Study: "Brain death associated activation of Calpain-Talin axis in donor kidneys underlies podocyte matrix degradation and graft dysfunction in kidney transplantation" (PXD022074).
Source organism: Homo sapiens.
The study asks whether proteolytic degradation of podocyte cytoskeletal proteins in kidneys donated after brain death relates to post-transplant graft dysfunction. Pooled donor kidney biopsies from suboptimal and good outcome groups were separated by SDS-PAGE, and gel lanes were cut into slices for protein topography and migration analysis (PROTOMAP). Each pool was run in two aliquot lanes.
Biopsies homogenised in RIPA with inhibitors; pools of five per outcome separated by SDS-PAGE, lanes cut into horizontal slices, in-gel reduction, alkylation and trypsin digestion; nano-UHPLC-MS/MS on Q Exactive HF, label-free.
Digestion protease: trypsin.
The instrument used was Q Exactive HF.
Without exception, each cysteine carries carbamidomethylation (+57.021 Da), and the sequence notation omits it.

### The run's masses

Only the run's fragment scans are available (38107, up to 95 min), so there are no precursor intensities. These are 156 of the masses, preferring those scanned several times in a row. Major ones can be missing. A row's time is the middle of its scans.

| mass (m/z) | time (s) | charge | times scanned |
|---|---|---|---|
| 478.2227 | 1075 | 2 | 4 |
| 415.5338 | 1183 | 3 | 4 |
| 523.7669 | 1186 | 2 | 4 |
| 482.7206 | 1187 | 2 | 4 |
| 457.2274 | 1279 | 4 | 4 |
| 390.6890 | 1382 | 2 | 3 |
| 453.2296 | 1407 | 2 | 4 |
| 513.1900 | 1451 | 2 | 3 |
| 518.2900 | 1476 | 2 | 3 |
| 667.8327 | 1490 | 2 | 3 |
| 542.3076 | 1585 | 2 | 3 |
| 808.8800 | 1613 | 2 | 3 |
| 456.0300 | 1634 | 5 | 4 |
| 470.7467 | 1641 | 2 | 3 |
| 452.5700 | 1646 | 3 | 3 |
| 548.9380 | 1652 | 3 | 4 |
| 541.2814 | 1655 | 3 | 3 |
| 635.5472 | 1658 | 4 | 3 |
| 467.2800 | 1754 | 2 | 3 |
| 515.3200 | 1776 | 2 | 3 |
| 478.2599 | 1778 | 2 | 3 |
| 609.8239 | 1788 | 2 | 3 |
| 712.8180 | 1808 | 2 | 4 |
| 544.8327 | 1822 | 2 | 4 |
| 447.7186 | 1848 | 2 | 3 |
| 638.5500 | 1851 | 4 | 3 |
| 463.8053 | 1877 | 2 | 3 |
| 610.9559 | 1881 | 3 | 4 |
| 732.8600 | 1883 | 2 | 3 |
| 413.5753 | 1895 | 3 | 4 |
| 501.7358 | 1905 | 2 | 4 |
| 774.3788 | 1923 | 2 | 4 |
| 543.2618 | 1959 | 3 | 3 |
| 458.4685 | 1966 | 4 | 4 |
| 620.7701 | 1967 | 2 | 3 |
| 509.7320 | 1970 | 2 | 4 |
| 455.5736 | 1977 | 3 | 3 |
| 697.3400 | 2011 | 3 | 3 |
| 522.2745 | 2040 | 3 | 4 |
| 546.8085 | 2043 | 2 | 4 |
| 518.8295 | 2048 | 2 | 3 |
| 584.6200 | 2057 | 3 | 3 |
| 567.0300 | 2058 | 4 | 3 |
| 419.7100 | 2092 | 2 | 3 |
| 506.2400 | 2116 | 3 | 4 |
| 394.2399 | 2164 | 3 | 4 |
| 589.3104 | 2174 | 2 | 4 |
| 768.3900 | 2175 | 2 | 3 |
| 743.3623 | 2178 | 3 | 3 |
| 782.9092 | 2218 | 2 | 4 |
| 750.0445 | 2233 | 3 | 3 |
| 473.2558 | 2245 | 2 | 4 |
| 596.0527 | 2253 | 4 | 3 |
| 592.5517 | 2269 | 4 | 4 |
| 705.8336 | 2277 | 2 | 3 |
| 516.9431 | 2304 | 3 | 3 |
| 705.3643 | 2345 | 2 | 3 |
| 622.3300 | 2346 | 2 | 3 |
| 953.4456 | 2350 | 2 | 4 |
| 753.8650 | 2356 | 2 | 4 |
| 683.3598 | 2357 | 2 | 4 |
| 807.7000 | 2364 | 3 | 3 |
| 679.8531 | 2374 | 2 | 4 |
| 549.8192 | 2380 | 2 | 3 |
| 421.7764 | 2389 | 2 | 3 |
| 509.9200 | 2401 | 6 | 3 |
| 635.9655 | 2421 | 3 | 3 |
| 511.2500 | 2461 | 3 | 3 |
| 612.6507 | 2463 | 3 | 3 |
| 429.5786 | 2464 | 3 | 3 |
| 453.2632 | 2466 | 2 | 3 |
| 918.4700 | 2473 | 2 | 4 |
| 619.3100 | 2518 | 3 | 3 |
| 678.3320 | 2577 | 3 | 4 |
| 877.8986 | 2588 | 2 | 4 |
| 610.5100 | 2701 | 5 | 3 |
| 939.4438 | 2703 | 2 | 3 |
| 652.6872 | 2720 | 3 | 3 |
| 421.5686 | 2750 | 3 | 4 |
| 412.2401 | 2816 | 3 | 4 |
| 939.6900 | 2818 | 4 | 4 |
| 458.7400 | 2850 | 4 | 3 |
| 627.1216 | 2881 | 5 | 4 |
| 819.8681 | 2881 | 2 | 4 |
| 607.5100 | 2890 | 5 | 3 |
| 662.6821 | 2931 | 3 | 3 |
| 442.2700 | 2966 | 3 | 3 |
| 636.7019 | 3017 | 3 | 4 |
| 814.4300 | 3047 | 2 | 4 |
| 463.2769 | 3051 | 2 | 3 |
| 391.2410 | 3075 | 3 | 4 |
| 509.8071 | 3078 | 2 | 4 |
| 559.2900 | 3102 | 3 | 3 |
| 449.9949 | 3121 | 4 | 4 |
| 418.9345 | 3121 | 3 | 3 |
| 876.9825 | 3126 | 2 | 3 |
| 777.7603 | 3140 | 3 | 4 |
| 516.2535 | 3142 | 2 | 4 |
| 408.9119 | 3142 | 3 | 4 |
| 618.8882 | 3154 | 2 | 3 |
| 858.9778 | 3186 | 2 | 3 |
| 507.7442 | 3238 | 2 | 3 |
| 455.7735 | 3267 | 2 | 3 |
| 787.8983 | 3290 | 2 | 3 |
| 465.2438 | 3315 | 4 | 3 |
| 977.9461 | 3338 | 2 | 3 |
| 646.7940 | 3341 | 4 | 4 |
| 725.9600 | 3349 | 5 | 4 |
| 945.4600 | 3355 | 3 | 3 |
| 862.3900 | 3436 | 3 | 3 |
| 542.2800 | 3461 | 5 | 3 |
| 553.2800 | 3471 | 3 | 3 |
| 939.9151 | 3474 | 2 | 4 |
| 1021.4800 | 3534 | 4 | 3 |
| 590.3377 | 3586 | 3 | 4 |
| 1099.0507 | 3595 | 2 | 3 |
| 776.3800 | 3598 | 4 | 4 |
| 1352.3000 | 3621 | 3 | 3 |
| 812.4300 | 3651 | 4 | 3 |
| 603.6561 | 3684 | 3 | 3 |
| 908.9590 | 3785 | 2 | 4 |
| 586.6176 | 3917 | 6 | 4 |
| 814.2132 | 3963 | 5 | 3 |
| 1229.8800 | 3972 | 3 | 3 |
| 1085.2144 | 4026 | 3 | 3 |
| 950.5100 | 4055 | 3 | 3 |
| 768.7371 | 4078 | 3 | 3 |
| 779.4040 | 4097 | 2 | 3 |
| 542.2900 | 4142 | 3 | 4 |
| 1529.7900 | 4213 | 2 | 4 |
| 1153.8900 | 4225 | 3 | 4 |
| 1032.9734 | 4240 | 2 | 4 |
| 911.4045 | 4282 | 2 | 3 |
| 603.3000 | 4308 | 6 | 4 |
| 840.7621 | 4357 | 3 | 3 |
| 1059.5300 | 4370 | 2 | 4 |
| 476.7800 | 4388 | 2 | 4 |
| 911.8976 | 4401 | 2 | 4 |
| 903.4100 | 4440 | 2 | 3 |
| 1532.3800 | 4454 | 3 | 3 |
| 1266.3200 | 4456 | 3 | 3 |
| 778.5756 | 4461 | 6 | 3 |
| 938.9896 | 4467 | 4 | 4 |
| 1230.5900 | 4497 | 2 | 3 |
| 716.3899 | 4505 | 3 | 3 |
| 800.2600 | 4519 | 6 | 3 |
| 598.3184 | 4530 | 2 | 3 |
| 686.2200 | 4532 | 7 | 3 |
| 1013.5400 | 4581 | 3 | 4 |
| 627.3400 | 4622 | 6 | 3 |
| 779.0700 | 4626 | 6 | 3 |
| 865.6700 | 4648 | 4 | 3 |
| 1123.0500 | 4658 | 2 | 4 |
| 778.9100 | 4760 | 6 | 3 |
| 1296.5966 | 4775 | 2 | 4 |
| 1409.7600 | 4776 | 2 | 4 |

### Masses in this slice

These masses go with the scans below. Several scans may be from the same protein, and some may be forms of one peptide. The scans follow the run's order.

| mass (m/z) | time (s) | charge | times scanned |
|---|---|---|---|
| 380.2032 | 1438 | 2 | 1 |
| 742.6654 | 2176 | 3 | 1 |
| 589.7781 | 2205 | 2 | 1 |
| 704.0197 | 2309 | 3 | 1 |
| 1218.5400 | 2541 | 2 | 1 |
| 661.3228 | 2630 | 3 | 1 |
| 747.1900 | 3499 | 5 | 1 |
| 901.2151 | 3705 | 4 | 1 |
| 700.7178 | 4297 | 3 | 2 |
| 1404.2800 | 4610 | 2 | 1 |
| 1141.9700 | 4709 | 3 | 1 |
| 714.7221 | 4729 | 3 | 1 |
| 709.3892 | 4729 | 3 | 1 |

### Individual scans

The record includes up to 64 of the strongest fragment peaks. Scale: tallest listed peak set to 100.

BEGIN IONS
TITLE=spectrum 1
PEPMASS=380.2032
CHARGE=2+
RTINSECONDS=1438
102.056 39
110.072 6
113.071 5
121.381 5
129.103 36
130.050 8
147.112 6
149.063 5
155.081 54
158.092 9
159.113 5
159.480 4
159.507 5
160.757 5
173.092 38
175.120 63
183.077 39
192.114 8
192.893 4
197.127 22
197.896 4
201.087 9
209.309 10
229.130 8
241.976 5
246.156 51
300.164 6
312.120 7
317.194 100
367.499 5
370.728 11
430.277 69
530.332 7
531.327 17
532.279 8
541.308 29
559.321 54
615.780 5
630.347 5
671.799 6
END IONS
Likeliest peptide: EAELAAR - secure
Peak assignments:
- y1, 175.120
- y2, 246.156
- y3, 317.194
- y4, 430.277
- y5, 559.321
- b2, 201.087
- y1-NH3, 158.092
- y2-NH3, 229.130
- y3-NH3, 300.164
- y5-H2O, 541.308
- b2-H2O, 183.077
- b3-H2O, 312.120
- a1, 102.056
- a2, 173.092

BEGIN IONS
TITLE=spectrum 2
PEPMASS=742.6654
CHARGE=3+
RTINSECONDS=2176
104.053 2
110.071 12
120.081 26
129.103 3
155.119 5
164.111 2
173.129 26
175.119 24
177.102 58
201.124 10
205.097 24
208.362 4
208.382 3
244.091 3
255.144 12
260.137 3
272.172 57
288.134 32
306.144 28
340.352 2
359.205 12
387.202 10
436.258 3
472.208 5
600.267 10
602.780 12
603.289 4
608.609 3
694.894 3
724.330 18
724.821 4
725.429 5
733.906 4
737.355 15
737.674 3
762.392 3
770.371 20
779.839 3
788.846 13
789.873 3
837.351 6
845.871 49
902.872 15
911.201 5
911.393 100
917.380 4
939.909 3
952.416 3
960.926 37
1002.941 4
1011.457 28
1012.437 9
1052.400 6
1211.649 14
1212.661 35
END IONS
Likeliest peptide: GFTVMNENERYDAVQHCR - secure
Peak assignments:
- y1, 175.119
- y3, 472.208
- y4, 600.267
- y6, 770.371
- y9^2, 602.780
- y11^2, 724.330
- y12^2, 788.846
- y13^2, 845.871
- y14^2, 911.393
- y15^2, 960.926
- y16^2, 1011.457
- b2, 205.097
- b3, 306.144
- y12-H2O^2, 779.839
- y13-NH3^2, 837.351
- y14-NH3^2, 902.872
- y15-NH3^2, 952.416
- y16-NH3^2, 1002.941
- b3-H2O, 288.134
- b4-H2O, 387.202
- a2, 177.102
- internal TV-CO, 173.129
- internal TV, 201.124
- internal NE, 244.091
- Imm-M, 104.053
- Imm-H, 110.071
- Imm-F, 120.081

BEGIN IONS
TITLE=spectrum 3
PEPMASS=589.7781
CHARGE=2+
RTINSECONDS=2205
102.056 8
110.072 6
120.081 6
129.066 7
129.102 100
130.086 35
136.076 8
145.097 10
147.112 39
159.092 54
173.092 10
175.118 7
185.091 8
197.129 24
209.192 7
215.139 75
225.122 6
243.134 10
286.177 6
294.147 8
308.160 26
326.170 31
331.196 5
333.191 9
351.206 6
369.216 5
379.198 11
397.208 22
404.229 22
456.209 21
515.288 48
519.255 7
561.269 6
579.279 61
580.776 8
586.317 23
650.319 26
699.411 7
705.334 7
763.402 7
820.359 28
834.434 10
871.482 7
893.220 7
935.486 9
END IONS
Likeliest peptide: ETKDWDAWK - secure
Peak assignments:
- y1, 147.112
- y2, 333.191
- y3, 404.229
- y4, 519.255
- y5, 705.334
- y6, 820.359
- y1-H2O, 129.102
- y1-NH3, 130.086
- b4-H2O, 456.209
- a1, 102.056
- a3, 331.196
- precursor-H2O^2, 580.776
- Imm-W, 159.092
Further peaks fit a co-eluting peptide: EITALAPSTM(ox)K, charge 2, m/z 589.31; its peaks: b2 243.134, y2 294.147, y5 579.279, y6 650.319, y7 763.402, y8 834.434, y9 935.486

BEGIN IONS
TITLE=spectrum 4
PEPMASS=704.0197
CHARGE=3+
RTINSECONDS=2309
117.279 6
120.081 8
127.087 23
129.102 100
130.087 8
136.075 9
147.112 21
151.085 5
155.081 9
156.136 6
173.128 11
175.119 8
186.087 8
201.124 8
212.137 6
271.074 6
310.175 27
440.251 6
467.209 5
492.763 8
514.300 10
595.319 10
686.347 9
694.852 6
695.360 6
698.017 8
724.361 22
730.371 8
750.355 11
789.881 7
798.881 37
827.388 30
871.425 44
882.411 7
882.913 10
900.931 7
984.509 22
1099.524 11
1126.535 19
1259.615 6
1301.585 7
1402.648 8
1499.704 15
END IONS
Likeliest peptide: KTVQGPPTSDDIFEREYK - secure
Peak assignments:
- y1, 147.112
- y2, 310.175
- y4, 595.319
- y5, 724.361
- y6, 871.425
- y7, 984.509
- y7^2, 492.763
- y8, 1099.524
- y10, 1301.585
- y11, 1402.648
- y12, 1499.704
- y12^2, 750.355
- y13^2, 798.881
- y14^2, 827.388
- b5, 514.300
- b11, 1126.535
- b16^2, 900.931
- y1-H2O, 129.102
- y1-NH3, 130.087
- y13-H2O^2, 789.881
- y15-H2O^2, 882.411
- y15-NH3^2, 882.913
- b2-H2O, 212.137
- b4-NH3, 440.251
- precursor-H2O^3, 698.017
- internal GP-CO, 127.087
- internal GP, 155.081
- internal TV-CO, 173.128
- internal QG, 186.087
- internal TV, 201.124
- Imm-F, 120.081
- Imm-Y, 136.075

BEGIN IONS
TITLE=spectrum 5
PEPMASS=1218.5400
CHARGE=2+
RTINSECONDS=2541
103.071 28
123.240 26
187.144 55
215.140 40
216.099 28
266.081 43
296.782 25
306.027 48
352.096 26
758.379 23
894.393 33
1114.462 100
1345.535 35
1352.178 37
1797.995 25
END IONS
Likeliest peptide: TLSQSSESGTLSSGPPGHTMEVSC - uncertain
Peak assignments:
- y2, 266.081
- y10, 1114.462
- y13, 1345.535
- b2, 215.140
- a2, 187.144
- internal SQ, 216.099

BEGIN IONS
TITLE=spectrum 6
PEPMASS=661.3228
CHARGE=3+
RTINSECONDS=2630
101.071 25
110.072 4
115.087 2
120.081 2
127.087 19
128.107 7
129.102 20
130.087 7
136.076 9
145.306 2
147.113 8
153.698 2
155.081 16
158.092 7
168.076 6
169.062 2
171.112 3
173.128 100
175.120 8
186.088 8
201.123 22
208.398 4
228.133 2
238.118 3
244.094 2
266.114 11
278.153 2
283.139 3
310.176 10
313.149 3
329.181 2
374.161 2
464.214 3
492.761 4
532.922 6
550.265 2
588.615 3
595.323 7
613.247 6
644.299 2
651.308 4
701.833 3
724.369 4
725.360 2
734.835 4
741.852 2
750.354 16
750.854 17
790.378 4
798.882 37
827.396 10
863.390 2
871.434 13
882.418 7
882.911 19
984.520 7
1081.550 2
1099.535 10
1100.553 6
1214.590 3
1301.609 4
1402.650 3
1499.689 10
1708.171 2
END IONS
Against scan 4, the neutral mass is about 128.09 Da lighter. Shared peaks include scan 4's y7^2, y8, y10, y11, y12, y12^2, y13^2 and y14^2.
Likeliest peptide: TVQGPPTSDDIFEREYK - secure
Peak assignments:
- y1, 147.113
- y2, 310.176
- y4, 595.323
- y5, 724.369
- y6, 871.434
- y7, 984.520
- y7^2, 492.761
- y8, 1099.535
- y8^2, 550.265
- y9, 1214.590
- y10, 1301.609
- y10^2, 651.308
- y11, 1402.650
- y11^2, 701.833
- y12, 1499.689
- y12^2, 750.354
- y13^2, 798.882
- y14^2, 827.396
- b2, 201.123
- b3, 329.181
- y1-H2O, 129.102
- y1-NH3, 130.087
- y8-H2O, 1081.550
- y12-NH3^2, 741.852
- y13-NH3^2, 790.378
- y15-H2O^2, 882.418
- y15-NH3^2, 882.911
- a2, 173.128
- internal GP-CO, 127.087
- internal GP, 155.081
- internal QG-CO, 158.092
- internal QG, 186.088
- internal VQ, 228.133
- internal QGP, 283.139
- internal PPTSDD, 613.247
- Imm-Q, 101.071
- Imm-F, 120.081
- Imm-Y, 136.076
- y12^2+i, 750.854

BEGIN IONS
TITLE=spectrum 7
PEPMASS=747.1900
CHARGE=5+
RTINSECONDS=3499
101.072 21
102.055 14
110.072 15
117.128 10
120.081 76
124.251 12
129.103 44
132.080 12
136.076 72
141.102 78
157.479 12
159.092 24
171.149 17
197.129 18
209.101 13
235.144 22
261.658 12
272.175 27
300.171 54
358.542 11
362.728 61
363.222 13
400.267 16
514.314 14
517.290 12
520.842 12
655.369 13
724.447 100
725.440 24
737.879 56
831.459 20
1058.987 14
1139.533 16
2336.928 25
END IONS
Likeliest peptide: IWQYVYSKDQLQTFSEEHPVLLTEAPLNPRK isolated at M+2 - outside chance or IWQYVYSKDQLQ(deam)TFSEEHPVLLTEAPLNPRK isolated at M+1 - outside chance or IWQ(deam)YVYSKDQLQTFSEEHPVLLTEAPLNPRK isolated at M+1 - outside chance or IWQYVYSKDQ(deam)LQTFSEEHPVLLTEAPLNPRK isolated at M+1 - outside chance
Either deamidation, or the instrument picked a heavier isotope.
Peak assignments under the best match:
- y3, 400.267
- y4, 514.314
- y6, 724.447
- y6^2, 362.728
- b2, 300.171
- y1-H2O, 129.103
- a2, 272.175
- internal PV, 197.129
- Imm-Q, 101.072
- Imm-E, 102.055
- Imm-H, 110.072
- Imm-F, 120.081
- Imm-Y, 136.076
- Imm-W, 159.092

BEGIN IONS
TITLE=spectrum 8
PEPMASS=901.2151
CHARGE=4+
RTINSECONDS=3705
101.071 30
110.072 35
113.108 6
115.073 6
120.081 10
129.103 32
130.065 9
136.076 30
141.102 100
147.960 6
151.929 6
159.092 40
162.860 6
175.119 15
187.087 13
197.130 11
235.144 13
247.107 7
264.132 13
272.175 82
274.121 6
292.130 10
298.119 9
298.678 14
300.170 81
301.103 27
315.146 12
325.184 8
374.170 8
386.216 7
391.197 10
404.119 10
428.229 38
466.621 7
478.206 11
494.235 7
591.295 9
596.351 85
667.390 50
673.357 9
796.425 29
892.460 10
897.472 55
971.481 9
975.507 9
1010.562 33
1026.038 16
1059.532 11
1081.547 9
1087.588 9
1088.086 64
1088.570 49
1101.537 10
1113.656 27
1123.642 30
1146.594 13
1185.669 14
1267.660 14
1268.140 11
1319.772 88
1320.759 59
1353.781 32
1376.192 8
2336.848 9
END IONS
Likeliest peptide: IWQYVYSKDQLQTFSEEHPVLLTEAPLNPR - secure
Peak assignments:
- y1, 175.119
- y2, 272.175
- y3, 386.216
- y5, 596.351
- y5^2, 298.678
- y6, 667.390
- y7, 796.425
- y8, 897.472
- y9, 1010.562
- y10, 1123.642
- y12, 1319.772
- y22^2, 1267.660
- y25^3, 971.481
- b2, 300.170
- b3, 428.229
- b4, 591.295
- y16-H2O^2, 892.460
- internal PV, 197.130
- internal QY-CO, 264.132
- internal QY, 292.130
- internal WQ, 315.146
- internal PLN, 325.184
- internal QYV, 391.197
- internal WQY, 478.206
- Imm-Q, 101.071
- Imm-H, 110.072
- Imm-F, 120.081
- Imm-Y, 136.076
- Imm-W, 159.092

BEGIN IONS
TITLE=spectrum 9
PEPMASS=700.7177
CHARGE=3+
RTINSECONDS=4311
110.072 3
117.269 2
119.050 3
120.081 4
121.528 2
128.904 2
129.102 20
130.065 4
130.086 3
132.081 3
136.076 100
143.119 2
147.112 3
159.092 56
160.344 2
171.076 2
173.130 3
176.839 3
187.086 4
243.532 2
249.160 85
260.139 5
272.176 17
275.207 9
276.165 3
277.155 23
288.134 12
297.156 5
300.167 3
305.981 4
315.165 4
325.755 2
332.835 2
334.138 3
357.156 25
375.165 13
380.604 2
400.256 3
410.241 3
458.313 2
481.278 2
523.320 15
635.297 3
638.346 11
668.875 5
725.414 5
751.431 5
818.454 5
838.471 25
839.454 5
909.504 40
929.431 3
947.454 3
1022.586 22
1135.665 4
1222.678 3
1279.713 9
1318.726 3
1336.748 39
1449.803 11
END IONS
Likeliest peptide: LYSTWIGGSILASLDTFKK - secure
Peak assignments:
- y1, 147.112
- y2, 275.207
- y4, 523.320
- y5, 638.346
- y6, 751.431
- y7, 838.471
- y8, 909.504
- y9, 1022.586
- y10, 1135.665
- y11, 1222.678
- y12, 1279.713
- y13, 1336.748
- y13^2, 668.875
- y14, 1449.803
- y14^2, 725.414
- y15^2, 818.454
- b2, 277.155
- y1-H2O, 129.102
- y1-NH3, 130.086
- y13-H2O, 1318.726
- b9-H2O, 947.454
- a2, 249.160
- internal TW-CO, 260.139
- internal WI-CO, 272.176
- internal TW, 288.134
- internal WI, 300.167
- internal IGGS, 315.165
- internal STW-H2O, 357.156
- internal STW, 375.165
- Imm-F, 120.081
- Imm-Y, 136.076
- Imm-W, 159.092

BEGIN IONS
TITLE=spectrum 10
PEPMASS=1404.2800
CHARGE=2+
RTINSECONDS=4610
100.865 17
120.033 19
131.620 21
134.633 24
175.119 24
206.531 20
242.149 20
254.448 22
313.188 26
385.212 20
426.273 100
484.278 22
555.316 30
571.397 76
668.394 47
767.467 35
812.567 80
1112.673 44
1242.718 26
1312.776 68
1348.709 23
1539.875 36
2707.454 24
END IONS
Likeliest peptide: VAIAALEVLEEENLAENADKLGIILR isolated at M+1 - probable
Peak assignments:
- y1, 175.119
- y5, 571.397
- y7, 812.567
- y10, 1112.673
- y12, 1312.776
- y14, 1539.875
- y25, 2707.454
- b5, 426.273
- b7, 668.394
- b8, 767.467

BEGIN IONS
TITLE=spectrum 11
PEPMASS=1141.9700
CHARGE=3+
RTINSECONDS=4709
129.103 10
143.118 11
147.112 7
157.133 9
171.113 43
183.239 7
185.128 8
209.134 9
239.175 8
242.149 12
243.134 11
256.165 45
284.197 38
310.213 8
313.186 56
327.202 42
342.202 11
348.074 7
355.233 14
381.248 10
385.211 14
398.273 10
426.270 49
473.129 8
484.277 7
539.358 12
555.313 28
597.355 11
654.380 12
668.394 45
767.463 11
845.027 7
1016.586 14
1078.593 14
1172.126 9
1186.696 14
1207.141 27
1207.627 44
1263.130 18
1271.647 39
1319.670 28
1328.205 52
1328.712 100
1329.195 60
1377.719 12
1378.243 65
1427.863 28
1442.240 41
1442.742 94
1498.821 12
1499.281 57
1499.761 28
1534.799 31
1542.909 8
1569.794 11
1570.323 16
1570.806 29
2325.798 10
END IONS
Likeliest peptide: VAIAALEVLEEEN(deam)LAENADKLGIILRNELMK isolated at M+1 - uncertain or VAIAALEVLEEENLAEN(deam)ADKLGIILRNELMK isolated at M+1 - uncertain
Peak assignments under the best match:
- y1, 147.112
- y8, 1016.586
- y10, 1186.696
- y12, 1427.863
- y13, 1542.909
- y19^2, 1078.593
- y21^2, 1207.627
- y23^2, 1328.712
- y24^2, 1378.243
- y25^2, 1442.742
- y26^2, 1499.281
- y27^2, 1534.799
- y28^2, 1570.323
- b2, 171.113
- b3, 284.197
- b4, 355.233
- b5, 426.270
- b6, 539.358
- b7, 668.394
- b8, 767.463
- y1-H2O, 129.103
- y22-H2O^2, 1263.130
- y23-H2O^2, 1319.670
- a2, 143.118
- a5, 398.273
- internal AI-CO, 157.133
- internal AI, 185.128
- internal LE, 243.134
- internal AIA, 256.165
- internal AIAA, 327.202
- internal LEV, 342.202

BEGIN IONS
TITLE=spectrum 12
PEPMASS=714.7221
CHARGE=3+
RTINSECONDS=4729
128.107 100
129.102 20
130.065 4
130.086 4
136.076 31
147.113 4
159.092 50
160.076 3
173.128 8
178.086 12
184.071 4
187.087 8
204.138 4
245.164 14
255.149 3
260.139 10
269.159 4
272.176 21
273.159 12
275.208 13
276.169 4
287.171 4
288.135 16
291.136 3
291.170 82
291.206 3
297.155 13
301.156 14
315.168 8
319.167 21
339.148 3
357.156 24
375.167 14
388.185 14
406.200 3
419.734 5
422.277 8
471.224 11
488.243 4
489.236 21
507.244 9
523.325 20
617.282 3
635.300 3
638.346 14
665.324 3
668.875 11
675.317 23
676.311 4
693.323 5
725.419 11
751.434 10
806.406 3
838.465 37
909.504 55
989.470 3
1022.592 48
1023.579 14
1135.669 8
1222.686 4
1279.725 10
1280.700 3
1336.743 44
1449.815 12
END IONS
Against scan 9, this peptide measures about 42.01 Da heavier. Recurring here: that scan's y8, y9, y10, y12, y13, y13^2, y14 and y14^2. Moved by the same mass: scan 9's b2 to 319.167.
Likeliest peptide: (ac)-LYSTWIGGSILASLDTFKK - probable
Peak assignments:
- y1, 147.113
- y2, 275.208
- y3, 422.277
- y4, 523.325
- y5, 638.346
- y6, 751.434
- y7, 838.465
- y7^2, 419.734
- y8, 909.504
- y9, 1022.592
- y10, 1135.669
- y12, 1279.725
- y13, 1336.743
- y13^2, 668.875
- y14, 1449.815
- y14^2, 725.419
- b2, 319.167
- b3, 406.200
- b4, 507.244
- b5, 693.323
- b6, 806.406
- y1-H2O, 129.102
- y1-NH3, 130.086
- b2-H2O, 301.156
- b3-H2O, 388.185
- b4-H2O, 489.236
- b5-H2O, 675.317
- b9-H2O, 989.470
- a1, 128.107
- a2, 291.170
- a5, 665.324
- internal TW-CO, 260.139
- internal FK, 276.169
- internal TW, 288.135
- internal IGGS, 315.168
- internal STW-H2O, 357.156
- internal STW, 375.167
- Imm-Y, 136.076
- Imm-W, 159.092

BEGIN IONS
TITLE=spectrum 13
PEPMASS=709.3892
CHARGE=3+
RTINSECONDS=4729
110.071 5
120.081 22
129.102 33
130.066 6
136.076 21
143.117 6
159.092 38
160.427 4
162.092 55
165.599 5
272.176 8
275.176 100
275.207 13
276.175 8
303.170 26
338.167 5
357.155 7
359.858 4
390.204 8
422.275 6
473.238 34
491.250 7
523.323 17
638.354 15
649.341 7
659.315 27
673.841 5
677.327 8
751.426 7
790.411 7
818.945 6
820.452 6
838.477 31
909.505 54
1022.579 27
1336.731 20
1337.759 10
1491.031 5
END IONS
Against scan 9, the neutral mass is about 26.01 Da heavier. Recurring here: scan 9's y2, y4, y5, y6, y7, y8, y9 and y13. Moved by the same mass: that scan's b2 to 303.170.
Likeliest peptide: (+26)-LYSTWIGGSILASLDTFKK - probable
Peak assignments:
- y2, 275.207
- y3, 422.275
- y4, 523.323
- y5, 638.354
- y6, 751.426
- y7, 838.477
- y8, 909.505
- y9, 1022.579
- y13, 1336.731
- b2, 303.170
- b3, 390.204
- b4, 491.250
- b5, 677.327
- b6, 790.411
- y1-H2O, 129.102
- y7-H2O, 820.452
- b4-H2O, 473.238
- b5-H2O, 659.315
- a2, 275.176
- Imm-F, 120.081
- Imm-Y, 136.076
- Imm-W, 159.092

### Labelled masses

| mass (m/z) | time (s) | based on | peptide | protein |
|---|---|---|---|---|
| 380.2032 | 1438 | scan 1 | EAELAAR | NDRG2 |
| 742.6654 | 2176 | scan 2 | GFTVMNENERYDAVQHCR | PCYT1A |
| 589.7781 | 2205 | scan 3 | ETKDWDAWK | OAT |
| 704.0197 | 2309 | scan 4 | KTVQGPPTSDDIFEREYK | OAT |
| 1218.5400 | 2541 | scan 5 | TLSQSSESGTLSSGPPGHTMEVSC (uncertain) | NDRG2, if the peptide is right |
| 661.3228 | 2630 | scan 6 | TVQGPPTSDDIFEREYK | OAT |
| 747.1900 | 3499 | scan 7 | IWQYVYSKDQLQTFSEEHPVLLTEAPLNPRK isolated at M+2 (only a guess) | ACTR1A, if the peptide is right |
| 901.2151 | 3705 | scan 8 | IWQYVYSKDQLQTFSEEHPVLLTEAPLNPR | ACTR1A |
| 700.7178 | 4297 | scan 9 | LYSTWIGGSILASLDTFKK | ACTR1A (or a close relative) |
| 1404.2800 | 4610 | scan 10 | VAIAALEVLEEENLAENADKLGIILR isolated at M+1 | OAT |
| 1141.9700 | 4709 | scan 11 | VAIAALEVLEEEN(deam)LAENADKLGIILRNELMK isolated at M+1 (uncertain) | OAT |
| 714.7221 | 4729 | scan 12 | (ac)-LYSTWIGGSILASLDTFKK | ACTR1A (or a close relative) |
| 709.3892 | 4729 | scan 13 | (+26)-LYSTWIGGSILASLDTFKK | ACTR1A (or a close relative) |

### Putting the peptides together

- Scans 3, 4, 6, 10 and 11: 5 peptides of Ornithine aminotransferase, mitochondrial (OAT, P04181). These scans cover residues 32-49, 332-362 and 384-392 of its 439 residues.
- Scans 8, 9, 12 and 13: 2 peptides of Alpha-centractin (ACTR1A, P61163). These scans cover residues 89-118 and 337-355 of its 376 residues. 1 of the peptides could also come from a close relative. Scan 7 may belong here too.